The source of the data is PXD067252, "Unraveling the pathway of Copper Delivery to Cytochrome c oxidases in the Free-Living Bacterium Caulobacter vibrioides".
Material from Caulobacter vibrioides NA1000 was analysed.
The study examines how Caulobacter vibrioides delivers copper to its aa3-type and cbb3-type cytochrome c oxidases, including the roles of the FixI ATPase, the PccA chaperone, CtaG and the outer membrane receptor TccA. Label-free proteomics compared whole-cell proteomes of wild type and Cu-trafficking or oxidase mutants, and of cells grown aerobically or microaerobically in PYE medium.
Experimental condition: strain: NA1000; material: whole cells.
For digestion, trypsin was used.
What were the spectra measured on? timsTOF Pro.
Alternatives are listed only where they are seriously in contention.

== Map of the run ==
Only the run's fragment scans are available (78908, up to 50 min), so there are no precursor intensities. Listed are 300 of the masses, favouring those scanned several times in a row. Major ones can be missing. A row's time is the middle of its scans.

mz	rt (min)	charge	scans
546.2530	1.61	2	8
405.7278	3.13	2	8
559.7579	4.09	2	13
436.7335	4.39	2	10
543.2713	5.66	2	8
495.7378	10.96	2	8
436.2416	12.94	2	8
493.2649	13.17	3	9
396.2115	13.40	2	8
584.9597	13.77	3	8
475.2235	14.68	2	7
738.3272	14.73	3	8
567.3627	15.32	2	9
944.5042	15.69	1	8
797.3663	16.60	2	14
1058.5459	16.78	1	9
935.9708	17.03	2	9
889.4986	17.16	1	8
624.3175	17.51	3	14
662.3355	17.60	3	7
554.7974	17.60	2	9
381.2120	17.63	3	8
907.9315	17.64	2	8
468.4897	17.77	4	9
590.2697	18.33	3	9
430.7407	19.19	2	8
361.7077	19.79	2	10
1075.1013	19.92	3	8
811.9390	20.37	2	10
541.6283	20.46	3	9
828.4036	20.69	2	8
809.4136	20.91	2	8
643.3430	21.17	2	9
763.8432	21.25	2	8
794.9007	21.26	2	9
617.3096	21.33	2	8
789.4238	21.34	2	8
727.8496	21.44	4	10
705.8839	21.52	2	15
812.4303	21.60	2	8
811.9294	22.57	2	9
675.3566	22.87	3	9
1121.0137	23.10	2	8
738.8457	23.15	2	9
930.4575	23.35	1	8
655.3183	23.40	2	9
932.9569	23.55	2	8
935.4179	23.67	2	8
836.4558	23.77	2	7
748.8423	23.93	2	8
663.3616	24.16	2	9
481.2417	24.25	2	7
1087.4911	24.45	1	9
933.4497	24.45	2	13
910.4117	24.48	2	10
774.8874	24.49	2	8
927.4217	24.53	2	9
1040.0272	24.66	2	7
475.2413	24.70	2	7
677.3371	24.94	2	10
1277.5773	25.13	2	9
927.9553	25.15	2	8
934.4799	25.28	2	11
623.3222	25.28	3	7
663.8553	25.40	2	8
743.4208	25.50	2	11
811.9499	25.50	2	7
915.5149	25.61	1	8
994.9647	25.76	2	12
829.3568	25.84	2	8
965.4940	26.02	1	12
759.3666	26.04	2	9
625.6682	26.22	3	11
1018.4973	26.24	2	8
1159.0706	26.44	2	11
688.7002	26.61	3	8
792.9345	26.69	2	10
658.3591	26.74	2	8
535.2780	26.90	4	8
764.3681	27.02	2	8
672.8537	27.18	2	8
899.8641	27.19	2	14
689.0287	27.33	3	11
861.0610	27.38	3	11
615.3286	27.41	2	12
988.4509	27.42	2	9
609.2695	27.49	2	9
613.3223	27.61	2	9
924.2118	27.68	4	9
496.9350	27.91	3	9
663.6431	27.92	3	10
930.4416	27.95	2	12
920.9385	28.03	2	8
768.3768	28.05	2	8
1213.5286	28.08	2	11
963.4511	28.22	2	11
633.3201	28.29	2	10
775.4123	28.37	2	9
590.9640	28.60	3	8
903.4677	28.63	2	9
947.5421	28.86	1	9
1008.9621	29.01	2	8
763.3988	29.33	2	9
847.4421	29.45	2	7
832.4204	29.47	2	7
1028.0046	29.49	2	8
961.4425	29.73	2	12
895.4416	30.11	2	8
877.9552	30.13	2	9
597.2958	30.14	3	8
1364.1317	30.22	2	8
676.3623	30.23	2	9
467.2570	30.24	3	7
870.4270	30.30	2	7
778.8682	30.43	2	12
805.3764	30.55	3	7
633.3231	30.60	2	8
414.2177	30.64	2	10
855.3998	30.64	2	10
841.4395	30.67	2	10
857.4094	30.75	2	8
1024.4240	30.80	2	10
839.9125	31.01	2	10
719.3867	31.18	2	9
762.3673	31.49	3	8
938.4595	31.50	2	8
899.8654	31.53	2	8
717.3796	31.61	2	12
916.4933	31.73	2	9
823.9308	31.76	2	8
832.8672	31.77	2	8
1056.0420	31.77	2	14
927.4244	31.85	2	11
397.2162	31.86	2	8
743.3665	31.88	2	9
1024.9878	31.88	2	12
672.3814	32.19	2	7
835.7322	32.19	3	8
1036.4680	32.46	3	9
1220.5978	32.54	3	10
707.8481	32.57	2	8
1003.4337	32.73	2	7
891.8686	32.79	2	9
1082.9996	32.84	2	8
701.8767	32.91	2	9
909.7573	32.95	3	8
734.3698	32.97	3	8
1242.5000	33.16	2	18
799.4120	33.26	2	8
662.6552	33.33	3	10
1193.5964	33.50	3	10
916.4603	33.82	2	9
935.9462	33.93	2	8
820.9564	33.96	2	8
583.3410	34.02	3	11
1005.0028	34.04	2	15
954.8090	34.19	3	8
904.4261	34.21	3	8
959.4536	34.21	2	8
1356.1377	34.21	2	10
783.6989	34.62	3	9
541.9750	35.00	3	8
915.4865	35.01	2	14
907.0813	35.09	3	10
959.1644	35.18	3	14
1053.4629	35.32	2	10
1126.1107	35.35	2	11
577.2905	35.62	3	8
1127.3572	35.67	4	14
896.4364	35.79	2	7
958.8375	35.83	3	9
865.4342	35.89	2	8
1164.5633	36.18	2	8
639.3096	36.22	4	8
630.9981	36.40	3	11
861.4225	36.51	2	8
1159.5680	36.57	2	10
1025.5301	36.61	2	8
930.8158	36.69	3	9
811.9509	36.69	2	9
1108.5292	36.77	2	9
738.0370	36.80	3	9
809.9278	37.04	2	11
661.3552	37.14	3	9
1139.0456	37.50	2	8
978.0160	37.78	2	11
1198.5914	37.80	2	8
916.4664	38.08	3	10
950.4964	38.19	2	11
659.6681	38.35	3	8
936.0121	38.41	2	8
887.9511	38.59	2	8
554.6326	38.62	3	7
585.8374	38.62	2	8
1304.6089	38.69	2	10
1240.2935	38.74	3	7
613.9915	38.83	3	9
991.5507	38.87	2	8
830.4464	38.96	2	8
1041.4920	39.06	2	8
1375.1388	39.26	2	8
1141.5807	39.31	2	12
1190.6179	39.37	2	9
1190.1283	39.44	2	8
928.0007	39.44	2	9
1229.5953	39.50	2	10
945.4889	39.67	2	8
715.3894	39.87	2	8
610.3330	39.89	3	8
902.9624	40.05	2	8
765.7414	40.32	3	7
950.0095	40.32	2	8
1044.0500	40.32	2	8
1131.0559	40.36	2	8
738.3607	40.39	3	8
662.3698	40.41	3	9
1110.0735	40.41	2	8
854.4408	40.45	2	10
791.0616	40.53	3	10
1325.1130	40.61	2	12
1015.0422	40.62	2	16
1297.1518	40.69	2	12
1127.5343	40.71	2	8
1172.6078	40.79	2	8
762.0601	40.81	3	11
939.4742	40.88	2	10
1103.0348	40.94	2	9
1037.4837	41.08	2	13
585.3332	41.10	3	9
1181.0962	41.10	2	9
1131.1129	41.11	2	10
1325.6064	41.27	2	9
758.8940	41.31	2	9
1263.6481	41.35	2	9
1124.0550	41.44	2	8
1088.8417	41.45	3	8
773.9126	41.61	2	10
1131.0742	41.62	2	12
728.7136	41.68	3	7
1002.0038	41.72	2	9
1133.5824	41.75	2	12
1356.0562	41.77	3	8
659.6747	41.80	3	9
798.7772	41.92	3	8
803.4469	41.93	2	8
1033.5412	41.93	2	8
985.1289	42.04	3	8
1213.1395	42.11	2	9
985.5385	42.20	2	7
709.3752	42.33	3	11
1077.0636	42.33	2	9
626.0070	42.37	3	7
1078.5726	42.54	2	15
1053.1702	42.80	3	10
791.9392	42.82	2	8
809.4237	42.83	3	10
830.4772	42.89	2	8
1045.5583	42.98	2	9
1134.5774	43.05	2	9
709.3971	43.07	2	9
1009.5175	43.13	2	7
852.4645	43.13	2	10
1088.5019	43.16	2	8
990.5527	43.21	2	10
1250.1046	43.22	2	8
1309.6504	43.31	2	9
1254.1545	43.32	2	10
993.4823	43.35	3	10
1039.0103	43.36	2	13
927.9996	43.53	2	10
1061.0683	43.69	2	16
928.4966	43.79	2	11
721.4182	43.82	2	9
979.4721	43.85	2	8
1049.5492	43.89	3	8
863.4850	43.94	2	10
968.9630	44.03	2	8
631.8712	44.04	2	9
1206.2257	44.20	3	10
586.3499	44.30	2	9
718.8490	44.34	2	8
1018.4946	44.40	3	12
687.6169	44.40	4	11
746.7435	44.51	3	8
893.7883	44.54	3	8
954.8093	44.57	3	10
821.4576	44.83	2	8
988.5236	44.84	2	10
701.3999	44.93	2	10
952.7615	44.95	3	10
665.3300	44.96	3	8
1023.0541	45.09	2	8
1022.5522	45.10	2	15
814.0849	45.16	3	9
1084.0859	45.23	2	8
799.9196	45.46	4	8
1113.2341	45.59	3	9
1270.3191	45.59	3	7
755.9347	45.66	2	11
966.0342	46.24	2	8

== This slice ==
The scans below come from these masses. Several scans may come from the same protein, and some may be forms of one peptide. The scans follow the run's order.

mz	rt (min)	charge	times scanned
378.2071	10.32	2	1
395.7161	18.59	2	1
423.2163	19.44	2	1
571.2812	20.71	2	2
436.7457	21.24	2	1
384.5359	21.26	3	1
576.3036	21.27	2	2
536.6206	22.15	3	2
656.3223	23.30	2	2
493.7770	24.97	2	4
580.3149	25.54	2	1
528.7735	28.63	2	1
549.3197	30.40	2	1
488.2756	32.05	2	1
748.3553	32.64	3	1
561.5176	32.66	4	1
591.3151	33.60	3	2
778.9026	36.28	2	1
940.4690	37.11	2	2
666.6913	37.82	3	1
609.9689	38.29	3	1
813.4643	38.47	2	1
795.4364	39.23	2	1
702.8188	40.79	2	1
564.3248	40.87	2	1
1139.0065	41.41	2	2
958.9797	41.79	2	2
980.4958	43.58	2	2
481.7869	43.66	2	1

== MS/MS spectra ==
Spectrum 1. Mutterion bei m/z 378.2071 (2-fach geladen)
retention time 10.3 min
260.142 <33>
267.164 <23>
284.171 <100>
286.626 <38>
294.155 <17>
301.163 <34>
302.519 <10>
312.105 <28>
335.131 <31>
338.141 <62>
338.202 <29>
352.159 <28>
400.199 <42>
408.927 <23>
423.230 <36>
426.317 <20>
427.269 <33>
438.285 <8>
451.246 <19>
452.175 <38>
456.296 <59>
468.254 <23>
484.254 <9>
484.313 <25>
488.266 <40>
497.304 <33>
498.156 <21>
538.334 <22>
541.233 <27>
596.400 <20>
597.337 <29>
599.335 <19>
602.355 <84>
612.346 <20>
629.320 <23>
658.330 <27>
First choice: ASLEAHK (prob. 90%)
Protein: Ribonuclease R (rnr, A0A0H3CAS2)
Marked peaks:
284.17 y2
484.25 y4
597.34 y5

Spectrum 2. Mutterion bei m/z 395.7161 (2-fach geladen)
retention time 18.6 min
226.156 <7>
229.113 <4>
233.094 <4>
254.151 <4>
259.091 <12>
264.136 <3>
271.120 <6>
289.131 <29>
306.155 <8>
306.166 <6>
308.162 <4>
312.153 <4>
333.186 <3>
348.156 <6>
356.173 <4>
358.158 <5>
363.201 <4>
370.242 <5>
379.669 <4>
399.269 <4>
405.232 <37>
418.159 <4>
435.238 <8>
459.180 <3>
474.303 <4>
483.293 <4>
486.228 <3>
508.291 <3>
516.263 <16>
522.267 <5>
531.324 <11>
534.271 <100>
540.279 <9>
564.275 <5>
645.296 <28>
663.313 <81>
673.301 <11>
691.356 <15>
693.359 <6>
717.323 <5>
First choice: VC(+57.02)GSLVR (prob. 90%)
Protein: protein O-GlcNAc transferase (CCNA_01164, A0A0H3C799)
Marked peaks:
289.13 a3
370.24 y3-NH3
474.30 y4
531.32 y5
691.36 y6

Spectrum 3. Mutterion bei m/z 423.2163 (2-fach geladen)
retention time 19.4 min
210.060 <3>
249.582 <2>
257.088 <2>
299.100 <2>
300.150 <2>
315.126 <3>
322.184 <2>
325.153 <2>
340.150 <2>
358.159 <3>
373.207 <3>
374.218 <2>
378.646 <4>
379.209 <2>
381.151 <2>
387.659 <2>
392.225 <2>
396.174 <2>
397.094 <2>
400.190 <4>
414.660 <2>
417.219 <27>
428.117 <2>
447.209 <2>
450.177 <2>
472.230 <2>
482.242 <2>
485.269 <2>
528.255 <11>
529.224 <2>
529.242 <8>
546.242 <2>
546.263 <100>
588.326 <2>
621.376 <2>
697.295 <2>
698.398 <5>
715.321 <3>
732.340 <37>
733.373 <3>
First choice: LWEGQGR (prob. 95%)
Protein: protein O-GlcNAc transferase (CCNA_01164, A0A0H3C799)
Marked peaks:
358.16 y6-NH3²⁺
400.19 y4-NH3
417.22 y4
528.26 y5-H2O
529.24 y5-NH3
546.26 y5
715.32 y6-NH3
732.34 y6

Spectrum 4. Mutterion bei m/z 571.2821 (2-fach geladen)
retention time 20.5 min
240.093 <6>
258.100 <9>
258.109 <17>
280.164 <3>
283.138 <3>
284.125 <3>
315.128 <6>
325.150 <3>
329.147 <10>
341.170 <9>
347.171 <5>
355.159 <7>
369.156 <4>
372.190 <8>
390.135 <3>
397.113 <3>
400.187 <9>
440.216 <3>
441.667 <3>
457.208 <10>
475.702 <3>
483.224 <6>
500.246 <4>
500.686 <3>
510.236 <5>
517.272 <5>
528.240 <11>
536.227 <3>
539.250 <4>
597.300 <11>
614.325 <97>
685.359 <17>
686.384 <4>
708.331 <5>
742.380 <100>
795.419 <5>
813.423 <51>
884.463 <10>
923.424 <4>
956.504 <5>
First choice: GEAAAGAPGLGDR (prob. 99%)
Protein: Ribonuclease R (rnr, A0A0H3CAS2)
Marked peaks:
258.11 b3
283.14 int GAPG
329.15 b4
347.17 y3
372.19 a5
400.19 b5
440.22 int PGLGD
457.21 b6
500.25 y5-NH3
510.24 b7-H2O
517.27 y5
528.24 b7
597.30 y6-NH3
614.33 y6
685.36 y7
742.38 y8
795.42 y9-H2O
813.42 y9
884.46 y10

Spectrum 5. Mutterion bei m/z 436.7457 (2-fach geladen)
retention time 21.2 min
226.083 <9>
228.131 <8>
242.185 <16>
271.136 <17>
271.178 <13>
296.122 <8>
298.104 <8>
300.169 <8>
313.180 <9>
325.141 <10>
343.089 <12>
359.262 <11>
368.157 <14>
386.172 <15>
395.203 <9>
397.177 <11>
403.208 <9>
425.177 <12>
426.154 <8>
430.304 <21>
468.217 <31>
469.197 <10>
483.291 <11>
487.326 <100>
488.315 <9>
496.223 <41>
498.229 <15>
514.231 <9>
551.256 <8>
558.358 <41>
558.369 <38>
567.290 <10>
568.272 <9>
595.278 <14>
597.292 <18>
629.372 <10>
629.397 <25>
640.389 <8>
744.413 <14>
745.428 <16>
First choice: DQAARRR (prob. 80%)
Protein: PDZ domain trypsin-like serine protease (CCNA_03396, A0A0H3CET4), if the peptide is right
Marked peaks:
226.08 b2-H2O
298.10 b3-NH3
368.16 b4-H2O
386.17 b4
487.33 y3
558.36 y4
629.40 y5

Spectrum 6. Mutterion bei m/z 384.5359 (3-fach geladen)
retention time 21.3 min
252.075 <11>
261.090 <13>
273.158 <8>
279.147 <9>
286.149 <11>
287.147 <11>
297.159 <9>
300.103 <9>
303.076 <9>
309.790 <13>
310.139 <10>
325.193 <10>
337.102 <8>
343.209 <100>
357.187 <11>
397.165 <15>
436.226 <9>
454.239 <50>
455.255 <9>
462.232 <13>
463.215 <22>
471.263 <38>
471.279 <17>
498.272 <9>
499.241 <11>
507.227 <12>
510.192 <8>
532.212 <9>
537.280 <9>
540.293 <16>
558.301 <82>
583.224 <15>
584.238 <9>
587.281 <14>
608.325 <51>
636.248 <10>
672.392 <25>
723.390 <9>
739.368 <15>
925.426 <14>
First choice: LLGEMHQPAR (prob. 99%)
Protein: protein O-GlcNAc transferase (CCNA_01164, A0A0H3C799)
Marked peaks:
343.21 y3
397.17 int MHQ
454.24 y4-NH3
463.22 y8²⁺
471.26 y4
608.33 y5
739.37 y6
925.43 y8

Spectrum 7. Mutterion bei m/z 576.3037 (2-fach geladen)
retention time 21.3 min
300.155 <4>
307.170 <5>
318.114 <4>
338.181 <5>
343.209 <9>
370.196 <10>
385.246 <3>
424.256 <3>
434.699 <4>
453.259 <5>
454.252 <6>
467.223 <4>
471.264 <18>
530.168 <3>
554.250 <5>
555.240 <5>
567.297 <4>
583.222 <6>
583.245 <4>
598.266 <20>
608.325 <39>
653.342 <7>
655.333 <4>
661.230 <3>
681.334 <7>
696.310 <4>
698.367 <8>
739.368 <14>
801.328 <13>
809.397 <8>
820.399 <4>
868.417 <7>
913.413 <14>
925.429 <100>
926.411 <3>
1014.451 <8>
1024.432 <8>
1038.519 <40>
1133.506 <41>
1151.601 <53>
The same neutral mass as scan 6, in a different charge state and at about the same time. Shared peaks include scan 6's y3, y4, y5, y6 and y8.
First choice: LLGEMHQPAR (prob. 99%)
Protein: protein O-GlcNAc transferase (CCNA_01164, A0A0H3C799)
Marked peaks:
300.16 int LGE
318.11 int GEM
343.21 y3
453.26 y4-H2O
471.26 y4
567.30 p-H2O²⁺
608.33 y5
653.34 a6
681.33 b6
739.37 y6
809.40 b7
868.42 y7
925.43 y8
1038.52 y9
1151.60 p

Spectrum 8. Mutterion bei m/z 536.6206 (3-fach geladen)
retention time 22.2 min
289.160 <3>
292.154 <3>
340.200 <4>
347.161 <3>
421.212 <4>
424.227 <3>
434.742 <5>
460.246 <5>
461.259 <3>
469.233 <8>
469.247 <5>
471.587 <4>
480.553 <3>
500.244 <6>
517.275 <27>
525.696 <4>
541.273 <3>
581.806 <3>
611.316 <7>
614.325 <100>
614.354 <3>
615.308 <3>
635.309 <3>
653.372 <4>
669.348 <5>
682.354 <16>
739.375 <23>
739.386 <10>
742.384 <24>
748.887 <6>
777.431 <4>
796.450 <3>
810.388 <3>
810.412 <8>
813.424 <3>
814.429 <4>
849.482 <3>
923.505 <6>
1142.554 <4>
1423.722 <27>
Compared with scan 4, the neutral mass is about 466.29 Da heavier. Shared peaks include that scan's y5, y6, y8 and y9. Shifted by that mass: that scan's b6 to 923.51 (b11 here).
First choice: LAPGKGEAAAGAPGLGDR (prob. 99%)
Protein: Ribonuclease R (rnr, A0A0H3CAS2)
Marked peaks:
340.20 int PGKG
347.16 y3
460.25 y4
469.25 y11-H2O²⁺
500.24 y5-NH3
517.28 y5
614.33 y6
653.37 b7
739.38 y17-NH3²⁺
742.38 y8
777.43 b9-H2O
813.42 y9
923.51 b11
1423.72 y16

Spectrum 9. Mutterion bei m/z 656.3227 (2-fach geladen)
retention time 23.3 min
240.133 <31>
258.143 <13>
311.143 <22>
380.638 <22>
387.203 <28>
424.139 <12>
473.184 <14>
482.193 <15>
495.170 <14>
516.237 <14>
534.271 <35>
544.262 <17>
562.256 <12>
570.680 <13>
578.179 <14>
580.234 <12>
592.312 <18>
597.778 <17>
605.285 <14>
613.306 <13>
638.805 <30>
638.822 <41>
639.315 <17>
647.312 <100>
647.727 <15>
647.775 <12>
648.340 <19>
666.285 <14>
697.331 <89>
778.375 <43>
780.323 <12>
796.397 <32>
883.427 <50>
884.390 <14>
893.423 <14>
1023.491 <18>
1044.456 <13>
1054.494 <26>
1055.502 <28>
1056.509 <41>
First choice: EKGNSVYFPDR (prob. 99%)
Protein: Ribonuclease R (rnr, A0A0H3CAS2)
Marked peaks:
240.13 b2-H2O
258.14 b2
387.20 y3
516.24 b5
534.27 y4
647.31 p-H2O²⁺
697.33 y5
778.38 b7
796.40 y6
883.43 y7
1054.49 y9
1055.50 y9 13C

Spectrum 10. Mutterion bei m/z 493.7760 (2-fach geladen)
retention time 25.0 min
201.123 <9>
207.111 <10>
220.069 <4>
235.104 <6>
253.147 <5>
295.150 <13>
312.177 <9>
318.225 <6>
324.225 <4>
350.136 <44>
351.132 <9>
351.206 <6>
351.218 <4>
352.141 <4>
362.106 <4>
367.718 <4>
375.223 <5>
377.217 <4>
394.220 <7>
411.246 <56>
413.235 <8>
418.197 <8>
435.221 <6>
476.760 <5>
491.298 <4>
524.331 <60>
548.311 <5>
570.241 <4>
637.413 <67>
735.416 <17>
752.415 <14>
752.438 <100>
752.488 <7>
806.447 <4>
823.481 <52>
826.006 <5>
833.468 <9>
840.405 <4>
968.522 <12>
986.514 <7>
First choice: YADLIVHR (prob. 99%)
Protein: Ribonuclease R (rnr, A0A0H3CAS2)
Marked peaks:
207.11 a2
235.10 b2
295.15 y2-NH3
312.18 y2
350.14 b3
367.72 y6-H2O²⁺
394.22 y3-NH3
411.25 y3
524.33 y4
637.41 y5
735.42 y6-NH3
752.44 y6
806.45 y7-NH3
823.48 y7

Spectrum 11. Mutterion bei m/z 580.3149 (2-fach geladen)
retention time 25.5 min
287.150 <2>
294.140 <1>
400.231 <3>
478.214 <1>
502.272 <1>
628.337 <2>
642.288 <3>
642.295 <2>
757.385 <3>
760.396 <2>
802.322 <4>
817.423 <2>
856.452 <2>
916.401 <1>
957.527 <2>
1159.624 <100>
First choice: FRVEVEGPAR (prob. 90%)
Protein: Homogentisate 1,2-dioxygenase (hmgA, B8H072)
Marked peaks:
287.15 b2-NH3
400.23 y4
628.34 y6
757.39 y7
760.40 b6
817.42 b7
856.45 y8
1159.62 p

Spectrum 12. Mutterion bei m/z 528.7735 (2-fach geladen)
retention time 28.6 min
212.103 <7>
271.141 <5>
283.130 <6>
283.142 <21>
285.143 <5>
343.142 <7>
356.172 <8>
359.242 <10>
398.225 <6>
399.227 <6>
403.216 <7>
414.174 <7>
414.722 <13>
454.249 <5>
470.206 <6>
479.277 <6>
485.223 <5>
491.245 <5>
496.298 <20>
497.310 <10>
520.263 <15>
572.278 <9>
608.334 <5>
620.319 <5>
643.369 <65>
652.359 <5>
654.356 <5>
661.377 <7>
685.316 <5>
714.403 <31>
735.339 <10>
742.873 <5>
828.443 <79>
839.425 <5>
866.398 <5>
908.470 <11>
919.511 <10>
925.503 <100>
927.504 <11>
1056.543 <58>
First choice: MPNAFHLAR (prob. 99%)
Protein: protein O-GlcNAc transferase (CCNA_01164, A0A0H3C799)
Marked peaks:
212.10 int PN
343.14 b3
356.17 int AFH
359.24 y3
414.17 b4
414.72 y7²⁺
479.28 y4-NH3
496.30 y4
520.26 p-NH3²⁺
643.37 y5
714.40 y6
828.44 y7
908.47 y8-NH3
925.50 y8
1056.54 p

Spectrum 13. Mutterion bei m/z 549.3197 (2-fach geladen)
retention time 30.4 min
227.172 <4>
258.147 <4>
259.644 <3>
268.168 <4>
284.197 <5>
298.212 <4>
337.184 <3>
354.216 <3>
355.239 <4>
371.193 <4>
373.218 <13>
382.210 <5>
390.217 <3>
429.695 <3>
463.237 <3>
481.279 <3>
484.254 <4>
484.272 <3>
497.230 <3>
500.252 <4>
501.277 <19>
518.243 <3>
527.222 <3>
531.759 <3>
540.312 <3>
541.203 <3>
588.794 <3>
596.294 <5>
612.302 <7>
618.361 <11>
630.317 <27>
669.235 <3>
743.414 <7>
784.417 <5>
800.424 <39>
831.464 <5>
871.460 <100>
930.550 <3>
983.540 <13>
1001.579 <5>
First choice: LLAGLEQPTR (prob. 99%)
Protein: Maltose/maltodextrin transport ATP-binding protein malK (malK, A0A0H3C9U1)
Marked peaks:
227.17 b2
298.21 b3
371.19 int LEQ
373.22 y3
484.25 y4-NH3
501.28 y4
540.31 p-H2O²⁺
630.32 y5
800.42 y7
871.46 y8

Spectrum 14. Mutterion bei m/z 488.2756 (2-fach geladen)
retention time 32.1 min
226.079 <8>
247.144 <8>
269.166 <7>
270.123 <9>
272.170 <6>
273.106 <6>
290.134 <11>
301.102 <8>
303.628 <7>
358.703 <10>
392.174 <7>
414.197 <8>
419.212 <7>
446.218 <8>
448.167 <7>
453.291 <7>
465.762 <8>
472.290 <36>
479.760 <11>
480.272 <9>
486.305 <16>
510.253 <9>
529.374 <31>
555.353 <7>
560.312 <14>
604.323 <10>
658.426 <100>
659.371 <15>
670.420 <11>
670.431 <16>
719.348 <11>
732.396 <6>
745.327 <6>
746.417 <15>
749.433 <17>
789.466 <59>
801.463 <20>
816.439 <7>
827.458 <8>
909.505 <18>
First choice: WMEILKR (prob. 95%)
Protein: protein O-GlcNAc transferase (CCNA_01164, A0A0H3C799)
Marked peaks:
290.13 a2
479.76 p-NH3²⁺
529.37 y4
658.43 y5
789.47 y6

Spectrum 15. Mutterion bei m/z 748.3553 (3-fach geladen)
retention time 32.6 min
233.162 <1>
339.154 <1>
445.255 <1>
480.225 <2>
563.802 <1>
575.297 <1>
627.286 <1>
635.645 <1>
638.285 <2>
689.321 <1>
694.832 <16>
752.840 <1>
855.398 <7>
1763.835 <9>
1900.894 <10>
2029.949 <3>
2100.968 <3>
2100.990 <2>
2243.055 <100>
First choice: AAAEHFIDIRPMSDDEAAQR (prob. 90%)
Protein: protein O-GlcNAc transferase (CCNA_01164, A0A0H3C799)
Marked peaks:
445.26 y4
480.23 b5
627.29 b6
638.29 y11²⁺
689.32 y6
694.83 y12²⁺
855.40 b8
1763.84 y15
1900.89 y16
2029.95 y17
2100.97 y18
2243.06 p

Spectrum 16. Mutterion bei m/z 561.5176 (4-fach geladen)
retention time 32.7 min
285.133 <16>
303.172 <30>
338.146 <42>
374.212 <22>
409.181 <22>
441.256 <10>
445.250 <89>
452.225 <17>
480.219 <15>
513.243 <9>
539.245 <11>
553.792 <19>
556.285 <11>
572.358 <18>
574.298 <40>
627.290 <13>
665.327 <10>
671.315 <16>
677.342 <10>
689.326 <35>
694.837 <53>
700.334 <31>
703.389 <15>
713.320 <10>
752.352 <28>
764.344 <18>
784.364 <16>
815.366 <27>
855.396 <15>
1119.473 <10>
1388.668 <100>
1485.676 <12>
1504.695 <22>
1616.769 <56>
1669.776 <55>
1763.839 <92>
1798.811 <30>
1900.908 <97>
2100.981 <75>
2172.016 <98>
Same neutral mass as scan 15, in a different charge state and at about the same time. The peaks in common include scan 15's b6, b8, y4, y6, y12²⁺, y15, y16 and y18.
First choice: AAAEHFIDIRPMSDDEAAQR (prob. 99%)
Protein: protein O-GlcNAc transferase (CCNA_01164, A0A0H3C799)
Marked peaks:
285.13 int HF
303.17 y2
338.15 int AEH
374.21 y3
409.18 int AAEH
445.25 y4
452.23 a5
480.22 b5
513.24 int HFID
553.79 b10-H2O²⁺
556.29 y5-H2O
574.30 y5
627.29 b6
671.32 y6-H2O
689.33 y6
694.84 y12²⁺
752.35 y13²⁺
855.40 b8
1119.47 y10
1388.67 y12
1485.68 y13-H2O
1616.77 y14
1669.78 b15
1763.84 y15
1798.81 b16
1900.91 y16
2100.98 y18
2172.02 y19

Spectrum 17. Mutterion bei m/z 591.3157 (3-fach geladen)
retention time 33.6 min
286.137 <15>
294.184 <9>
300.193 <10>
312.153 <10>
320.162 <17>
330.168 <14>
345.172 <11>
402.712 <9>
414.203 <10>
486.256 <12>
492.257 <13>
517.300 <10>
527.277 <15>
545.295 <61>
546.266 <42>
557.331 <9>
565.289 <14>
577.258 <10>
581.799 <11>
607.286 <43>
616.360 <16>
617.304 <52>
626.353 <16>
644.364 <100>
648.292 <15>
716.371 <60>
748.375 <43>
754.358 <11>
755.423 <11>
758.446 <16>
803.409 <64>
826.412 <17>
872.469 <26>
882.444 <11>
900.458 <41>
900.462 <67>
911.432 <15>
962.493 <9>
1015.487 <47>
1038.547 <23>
First choice: SKESLVLDPSVAHDFK (prob. 99%)
Protein: Ribonuclease R (rnr, A0A0H3CAS2)
Marked peaks:
294.18 y2
300.19 int SLV
312.15 int ESL-H2O
330.17 int ESL
345.17 b3
414.20 b4-H2O
492.26 int PSVAH
517.30 a5
527.28 b5-H2O
545.30 b5
546.27 y4
607.29 int PSVAHD
617.30 y5
626.35 b6-H2O
644.36 b6
716.37 y6
803.41 y7
872.47 b8
882.44 y8-H2O
900.46 y8
1015.49 y9
1038.55 b10-H2O

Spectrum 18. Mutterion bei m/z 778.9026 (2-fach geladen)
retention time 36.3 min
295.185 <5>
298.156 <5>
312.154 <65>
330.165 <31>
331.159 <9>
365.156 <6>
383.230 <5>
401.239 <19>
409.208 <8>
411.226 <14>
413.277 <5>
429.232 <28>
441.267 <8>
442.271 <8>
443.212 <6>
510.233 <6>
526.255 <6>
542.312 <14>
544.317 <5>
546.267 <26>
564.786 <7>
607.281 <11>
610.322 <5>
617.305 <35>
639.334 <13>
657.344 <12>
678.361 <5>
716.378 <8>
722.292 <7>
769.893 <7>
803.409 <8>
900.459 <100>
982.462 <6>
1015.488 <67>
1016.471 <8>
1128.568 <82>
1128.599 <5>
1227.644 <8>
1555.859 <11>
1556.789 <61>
Against scan 17, the neutral mass is about 215.13 Da lighter. Recurring here: that scan's y4, y5, y6, y7, y8 and y9. Moved by the same mass: that scan's b5 to 330.17 (b3 here), b6 to 429.23 (b4 here), b8 to 657.34 (b6 here).
First choice: ESLVLDPSVAHDFK (prob. 99%)
Protein: Ribonuclease R (rnr, A0A0H3CAS2)
Marked peaks:
312.15 b3-H2O
330.17 b3
401.24 a4
409.21 y3
411.23 b4-H2O
413.28 int SLVL
429.23 b4
441.27 int LVLD
542.31 b5
546.27 y4
564.79 y10²⁺
607.28 int PSVAHD
617.31 y5
639.33 b6-H2O
657.34 b6
716.38 y6
769.89 p-H2O²⁺
803.41 y7
900.46 y8
1015.49 y9
1128.57 y10
1227.64 y11
1556.79 p

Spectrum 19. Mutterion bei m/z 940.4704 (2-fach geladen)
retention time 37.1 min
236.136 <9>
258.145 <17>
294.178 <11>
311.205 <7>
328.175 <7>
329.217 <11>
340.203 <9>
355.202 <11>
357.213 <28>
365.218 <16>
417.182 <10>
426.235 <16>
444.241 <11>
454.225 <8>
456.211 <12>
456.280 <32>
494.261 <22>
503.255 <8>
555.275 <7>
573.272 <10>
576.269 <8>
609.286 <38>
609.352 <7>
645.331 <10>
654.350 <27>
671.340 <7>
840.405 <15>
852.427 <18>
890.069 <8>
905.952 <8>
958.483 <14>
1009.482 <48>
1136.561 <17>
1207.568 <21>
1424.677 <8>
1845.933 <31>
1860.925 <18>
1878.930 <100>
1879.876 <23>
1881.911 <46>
First choice: unidentified

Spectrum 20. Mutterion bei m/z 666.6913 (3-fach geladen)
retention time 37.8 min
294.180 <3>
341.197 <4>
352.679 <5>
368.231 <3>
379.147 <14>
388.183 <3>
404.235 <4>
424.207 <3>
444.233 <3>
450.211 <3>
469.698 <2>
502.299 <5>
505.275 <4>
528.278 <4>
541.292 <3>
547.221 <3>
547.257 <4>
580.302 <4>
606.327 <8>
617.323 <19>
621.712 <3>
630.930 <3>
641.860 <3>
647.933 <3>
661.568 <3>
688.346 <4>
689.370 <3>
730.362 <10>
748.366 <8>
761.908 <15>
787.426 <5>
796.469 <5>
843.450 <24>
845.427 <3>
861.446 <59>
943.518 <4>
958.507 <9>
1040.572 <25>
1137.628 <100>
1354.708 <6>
First choice: KGFAEAGSLPPVGVADVVER (prob. 90%)
Protein: Ribonuclease R (rnr, A0A0H3CAS2)
Marked peaks:
294.18 int PPV
404.24 b4
502.30 y4
528.28 b11²⁺
606.33 b13²⁺
617.32 y5
689.37 y14-NH3²⁺
730.36 b8-H2O
748.37 b8
787.43 y7
843.45 b9-H2O
861.45 b9
943.52 y9
958.51 b10
1040.57 y10
1137.63 y11

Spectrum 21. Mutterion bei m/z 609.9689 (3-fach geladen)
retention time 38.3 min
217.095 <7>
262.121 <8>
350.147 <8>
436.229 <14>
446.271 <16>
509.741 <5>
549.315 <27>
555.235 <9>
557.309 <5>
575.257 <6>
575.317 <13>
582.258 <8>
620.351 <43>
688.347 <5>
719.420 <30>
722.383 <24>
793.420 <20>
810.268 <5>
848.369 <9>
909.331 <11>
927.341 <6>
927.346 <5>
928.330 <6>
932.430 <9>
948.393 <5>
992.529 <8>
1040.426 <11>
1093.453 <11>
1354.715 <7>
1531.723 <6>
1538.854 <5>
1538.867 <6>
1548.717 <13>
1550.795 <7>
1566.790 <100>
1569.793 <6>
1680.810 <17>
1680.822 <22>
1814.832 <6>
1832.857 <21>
First choice: FNPDHPQLC(+57.02)VALFNR (prob. 99%)
Protein: protein O-GlcNAc transferase (CCNA_01164, A0A0H3C799)
Marked peaks:
262.12 b2
350.15 int PDH
436.23 y3
549.32 y4
555.24 b9²⁺
575.26 int PDHPQ
620.35 y5
719.42 y6
932.43 b8-NH3
992.53 y8
1354.72 y11
1566.79 y13
1680.82 y14

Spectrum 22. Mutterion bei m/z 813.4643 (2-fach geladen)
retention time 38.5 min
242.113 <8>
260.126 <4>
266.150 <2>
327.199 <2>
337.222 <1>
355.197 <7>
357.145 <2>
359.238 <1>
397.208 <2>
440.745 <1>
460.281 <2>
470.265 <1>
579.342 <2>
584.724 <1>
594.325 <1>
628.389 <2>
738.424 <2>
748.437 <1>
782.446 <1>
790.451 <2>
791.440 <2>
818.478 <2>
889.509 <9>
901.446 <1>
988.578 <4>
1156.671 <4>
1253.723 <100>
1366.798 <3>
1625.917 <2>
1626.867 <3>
First choice: no reliable match

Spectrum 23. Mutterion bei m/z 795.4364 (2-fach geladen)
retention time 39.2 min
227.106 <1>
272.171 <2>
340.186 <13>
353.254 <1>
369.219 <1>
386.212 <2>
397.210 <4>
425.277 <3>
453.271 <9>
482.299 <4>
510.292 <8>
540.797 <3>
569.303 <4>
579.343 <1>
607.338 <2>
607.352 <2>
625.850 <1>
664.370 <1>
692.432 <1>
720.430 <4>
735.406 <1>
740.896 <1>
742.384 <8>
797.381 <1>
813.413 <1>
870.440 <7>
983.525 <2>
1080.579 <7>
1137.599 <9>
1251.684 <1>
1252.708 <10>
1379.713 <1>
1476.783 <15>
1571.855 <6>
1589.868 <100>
First choice: LPELGPIGAN(+0.98)GLANPR (prob. 85%)
Protein: Homogentisate 1,2-dioxygenase (hmgA, B8H072)
Marked peaks:
272.17 y2
340.19 b3
386.21 y3
397.21 int PELG
425.28 a4
453.27 b4
482.30 a5
510.29 b5
540.80 y11²⁺
569.30 y12²⁺
607.34 b6
625.85 y13²⁺
692.43 a7
720.43 b7
742.38 y7
813.41 y8
870.44 y9
983.53 y10
1080.58 y11
1137.60 y12
1379.71 y14
1476.78 y15
1589.87 p

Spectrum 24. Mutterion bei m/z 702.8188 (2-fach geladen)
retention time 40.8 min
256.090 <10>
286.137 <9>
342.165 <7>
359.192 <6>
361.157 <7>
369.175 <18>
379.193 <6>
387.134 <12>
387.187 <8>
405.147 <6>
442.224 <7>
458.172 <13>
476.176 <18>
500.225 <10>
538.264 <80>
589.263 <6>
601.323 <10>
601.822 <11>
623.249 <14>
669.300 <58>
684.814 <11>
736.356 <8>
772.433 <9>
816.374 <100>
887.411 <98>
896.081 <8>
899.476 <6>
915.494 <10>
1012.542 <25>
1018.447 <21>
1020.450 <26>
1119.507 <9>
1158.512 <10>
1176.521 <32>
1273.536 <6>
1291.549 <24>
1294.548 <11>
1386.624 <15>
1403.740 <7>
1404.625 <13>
First choice: IDGTMAFMFESR (prob. 99%)
Protein: Homogentisate 1,2-dioxygenase (hmgA, B8H072)
Marked peaks:
286.14 b3
359.19 a4
361.16 int GTMA
369.18 b4-H2O
387.19 b4
405.15 int DGTM
500.23 b5-H2O
538.26 y4
589.26 b6
669.30 y5
816.37 y6
887.41 y7
1018.45 y8
1119.51 y9
1158.51 y10-H2O
1176.52 y10
1273.54 y11-H2O
1291.55 y11
1404.63 p

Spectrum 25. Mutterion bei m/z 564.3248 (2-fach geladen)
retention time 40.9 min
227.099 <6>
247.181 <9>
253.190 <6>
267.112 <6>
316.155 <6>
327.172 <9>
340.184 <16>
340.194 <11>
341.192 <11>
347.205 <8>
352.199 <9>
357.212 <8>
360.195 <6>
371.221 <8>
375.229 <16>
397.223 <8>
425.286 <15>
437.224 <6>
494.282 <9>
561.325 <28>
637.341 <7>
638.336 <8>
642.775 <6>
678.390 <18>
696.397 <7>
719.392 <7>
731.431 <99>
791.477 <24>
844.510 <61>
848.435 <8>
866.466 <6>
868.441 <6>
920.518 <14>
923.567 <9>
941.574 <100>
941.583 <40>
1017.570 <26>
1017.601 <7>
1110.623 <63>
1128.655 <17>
First choice: WPLGLSVEVK (prob. 99%)
Protein: Ribonuclease R (rnr, A0A0H3CAS2)
Marked peaks:
357.21 y3-H2O
375.23 y3
397.22 b3
561.33 y5
731.43 y7
844.51 y8
923.57 y9-H2O
941.57 y9

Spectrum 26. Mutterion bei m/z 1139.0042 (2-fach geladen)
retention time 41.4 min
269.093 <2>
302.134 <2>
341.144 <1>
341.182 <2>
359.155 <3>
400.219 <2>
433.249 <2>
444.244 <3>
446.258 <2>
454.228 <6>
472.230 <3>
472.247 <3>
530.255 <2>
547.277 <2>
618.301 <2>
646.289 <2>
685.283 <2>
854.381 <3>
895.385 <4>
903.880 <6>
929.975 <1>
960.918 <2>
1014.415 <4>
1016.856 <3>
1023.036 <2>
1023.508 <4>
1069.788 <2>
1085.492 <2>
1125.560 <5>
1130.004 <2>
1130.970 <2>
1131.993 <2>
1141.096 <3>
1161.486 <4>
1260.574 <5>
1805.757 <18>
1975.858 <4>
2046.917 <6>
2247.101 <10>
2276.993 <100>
First choice: TEAGLPEDGFVFC(+57.02)C(+57.02)FNGTQK (prob. 99%)
Protein: protein O-GlcNAc transferase (CCNA_01164, A0A0H3C799)
Marked peaks:
302.13 b3
341.14 b4-H2O
359.16 b4
433.25 y4
444.24 a5
454.23 b5-H2O
472.25 b5
530.26 y5-NH3
547.28 y5
854.38 y7
1014.42 y8
1130.00 p-H2O²⁺
1161.49 y9
1260.57 y10
1805.76 y15
1975.86 y17
2046.92 y18
2276.99 p

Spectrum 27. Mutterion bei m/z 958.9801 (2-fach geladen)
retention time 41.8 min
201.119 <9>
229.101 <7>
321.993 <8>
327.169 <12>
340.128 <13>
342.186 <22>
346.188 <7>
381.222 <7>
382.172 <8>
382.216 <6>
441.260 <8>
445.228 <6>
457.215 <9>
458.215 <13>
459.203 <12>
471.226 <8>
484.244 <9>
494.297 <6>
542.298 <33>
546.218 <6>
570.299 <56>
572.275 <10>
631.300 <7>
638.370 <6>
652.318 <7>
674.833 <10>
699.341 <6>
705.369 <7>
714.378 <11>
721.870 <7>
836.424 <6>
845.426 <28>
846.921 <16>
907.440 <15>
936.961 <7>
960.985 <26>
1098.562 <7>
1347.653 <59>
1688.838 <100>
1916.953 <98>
First choice: VEPMLPETLSN(+0.98)GLC(+57.02)SLR (prob. 60%)
Protein: Ribonuclease R (rnr, A0A0H3CAS2), if the peptide is right
Marked peaks:
342.19 int PML
457.22 b4
471.23 int EPML
570.30 b5
705.37 y6
721.87 y13-H2O²⁺
907.44 y8
1347.65 y12
1688.84 y15
1916.95 p

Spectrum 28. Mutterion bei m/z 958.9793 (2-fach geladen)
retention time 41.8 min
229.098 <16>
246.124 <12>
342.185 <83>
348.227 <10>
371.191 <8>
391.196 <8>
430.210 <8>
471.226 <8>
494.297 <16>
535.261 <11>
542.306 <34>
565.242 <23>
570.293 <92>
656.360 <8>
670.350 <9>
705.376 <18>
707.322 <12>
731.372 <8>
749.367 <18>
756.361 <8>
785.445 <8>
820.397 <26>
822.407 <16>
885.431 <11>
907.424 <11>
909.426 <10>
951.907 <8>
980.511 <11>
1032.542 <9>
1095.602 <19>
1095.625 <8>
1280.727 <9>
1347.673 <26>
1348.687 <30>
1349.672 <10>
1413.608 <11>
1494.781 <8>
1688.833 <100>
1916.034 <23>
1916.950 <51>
First choice: VEPMLPETLSN(+0.98)GLC(+57.02)SLR (prob. 85%)
Protein: Ribonuclease R (rnr, A0A0H3CAS2)
Marked peaks:
342.19 int PML
471.23 int EPML
535.26 y4
570.29 b5
705.38 y6
820.40 y7
907.42 y8
909.43 y16²⁺
1347.67 y12
1348.69 y12 13C
1688.83 y15
1916.95 p

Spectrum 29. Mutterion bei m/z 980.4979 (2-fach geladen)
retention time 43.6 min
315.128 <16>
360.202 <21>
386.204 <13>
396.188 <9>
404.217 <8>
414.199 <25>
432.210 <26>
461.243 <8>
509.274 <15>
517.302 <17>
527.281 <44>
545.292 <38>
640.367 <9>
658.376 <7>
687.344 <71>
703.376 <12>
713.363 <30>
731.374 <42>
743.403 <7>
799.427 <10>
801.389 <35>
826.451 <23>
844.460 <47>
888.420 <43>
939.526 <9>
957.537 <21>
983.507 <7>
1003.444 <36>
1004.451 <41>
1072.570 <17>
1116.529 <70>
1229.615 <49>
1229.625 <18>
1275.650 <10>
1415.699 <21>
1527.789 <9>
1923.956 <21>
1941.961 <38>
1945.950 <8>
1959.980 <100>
First choice: TSGSVLWLLDSNPETNAR (prob. 99%)
Protein: protein O-GlcNAc transferase (CCNA_01164, A0A0H3C799)
Marked peaks:
315.13 b4-H2O
360.20 y3
404.22 a5
414.20 b5-H2O
432.21 b5
461.24 y4
517.30 a6
527.28 b6-H2O
545.29 b6
687.34 y6
703.38 a7
713.36 b7-H2O
731.37 b7
801.39 y7
826.45 b8-H2O
844.46 b8
888.42 y8
939.53 b9-H2O
957.54 b9
1003.44 y9
1004.45 y9 13C
1072.57 b10
1116.53 y10
1229.62 y11
1415.70 y12
1959.98 p

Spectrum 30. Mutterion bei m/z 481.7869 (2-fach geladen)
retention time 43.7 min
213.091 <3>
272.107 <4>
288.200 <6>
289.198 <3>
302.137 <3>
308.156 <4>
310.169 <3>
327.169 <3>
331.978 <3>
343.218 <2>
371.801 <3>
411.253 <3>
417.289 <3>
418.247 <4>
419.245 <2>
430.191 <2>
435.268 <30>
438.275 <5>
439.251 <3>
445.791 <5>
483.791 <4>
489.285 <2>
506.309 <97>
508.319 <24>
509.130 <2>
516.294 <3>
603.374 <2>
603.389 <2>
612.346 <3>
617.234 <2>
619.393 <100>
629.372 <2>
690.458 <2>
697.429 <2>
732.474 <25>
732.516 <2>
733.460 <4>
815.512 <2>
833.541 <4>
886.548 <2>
First choice: ETLLAFLR (prob. 99%)
Protein: Ribonuclease R (rnr, A0A0H3CAS2)
Marked peaks:
288.20 y2
418.25 y3-NH3
435.27 y3
439.25 b4-H2O
489.29 y4-NH3
506.31 y4
619.39 y5
732.47 y6
815.51 y7-H2O
833.54 y7

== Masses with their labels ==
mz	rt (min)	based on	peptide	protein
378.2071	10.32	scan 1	ASLEAHK	rnr
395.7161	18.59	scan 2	VC(+57.02)GSLVR	protein O-GlcNAc transferase (A0A0H3C799)
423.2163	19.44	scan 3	LWEGQGR	protein O-GlcNAc transferase (A0A0H3C799)
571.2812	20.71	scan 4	GEAAAGAPGLGDR	rnr
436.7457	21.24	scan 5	DQAARRR (uncertain)	PDZ domain trypsin-like serine protease (A0A0H3CET4), if the peptide is right
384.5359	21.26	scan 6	LLGEMHQPAR	protein O-GlcNAc transferase (A0A0H3C799)
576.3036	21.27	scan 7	LLGEMHQPAR	protein O-GlcNAc transferase (A0A0H3C799)
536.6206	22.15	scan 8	LAPGKGEAAAGAPGLGDR	rnr
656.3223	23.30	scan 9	EKGNSVYFPDR	rnr
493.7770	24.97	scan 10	YADLIVHR	rnr
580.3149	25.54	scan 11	FRVEVEGPAR	hmgA
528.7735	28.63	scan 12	MPNAFHLAR	protein O-GlcNAc transferase (A0A0H3C799)
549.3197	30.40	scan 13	LLAGLEQPTR	malK
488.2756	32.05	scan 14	WMEILKR	protein O-GlcNAc transferase (A0A0H3C799)
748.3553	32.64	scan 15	AAAEHFIDIRPMSDDEAAQR	protein O-GlcNAc transferase (A0A0H3C799)
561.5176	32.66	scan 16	AAAEHFIDIRPMSDDEAAQR	protein O-GlcNAc transferase (A0A0H3C799)
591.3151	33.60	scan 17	SKESLVLDPSVAHDFK	rnr
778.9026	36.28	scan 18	ESLVLDPSVAHDFK	rnr
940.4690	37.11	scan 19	unassigned	-
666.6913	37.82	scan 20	KGFAEAGSLPPVGVADVVER	rnr
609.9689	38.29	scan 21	FNPDHPQLC(+57.02)VALFNR	protein O-GlcNAc transferase (A0A0H3C799)
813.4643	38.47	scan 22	unassigned	-
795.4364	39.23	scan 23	LPELGPIGAN(+0.98)GLANPR	hmgA
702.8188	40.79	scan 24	IDGTMAFMFESR	hmgA
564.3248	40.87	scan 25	WPLGLSVEVK	rnr
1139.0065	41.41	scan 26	TEAGLPEDGFVFC(+57.02)C(+57.02)FNGTQK	protein O-GlcNAc transferase (A0A0H3C799)
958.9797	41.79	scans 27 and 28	VEPMLPETLSN(+0.98)GLC(+57.02)SLR	rnr
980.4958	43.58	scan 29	TSGSVLWLLDSNPETNAR	protein O-GlcNAc transferase (A0A0H3C799)
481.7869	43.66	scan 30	ETLLAFLR	rnr

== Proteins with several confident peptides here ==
- Scans 1, 4, 8, 9, 10, 17, 18, 20, 25, 28 and 30: 11 peptides of Ribonuclease R (rnr, A0A0H3CAS2). These scans cover residues 22-29, 72-91, 113-130, 178-193, 324-351, 455-461, 577-584 and 696-705 of its 760 residues. Scan 27 may belong here too.
- Scans 2, 3, 6, 7, 12, 14, 15, 16, 21, 26 and 29: 9 peptides of protein O-GlcNAc transferase (CCNA_01164, A0A0H3C799). These scans cover residues 49-63, 142-151, 302-321, 413-432, 441-465, 486-494, 535-541 and 666-672 of its 672 residues.
- Scans 11, 23 and 24: 3 peptides of Homogentisate 1,2-dioxygenase (hmgA, B8H072). These scans cover residues 181-190, 203-218 and 382-393 of its 425 residues.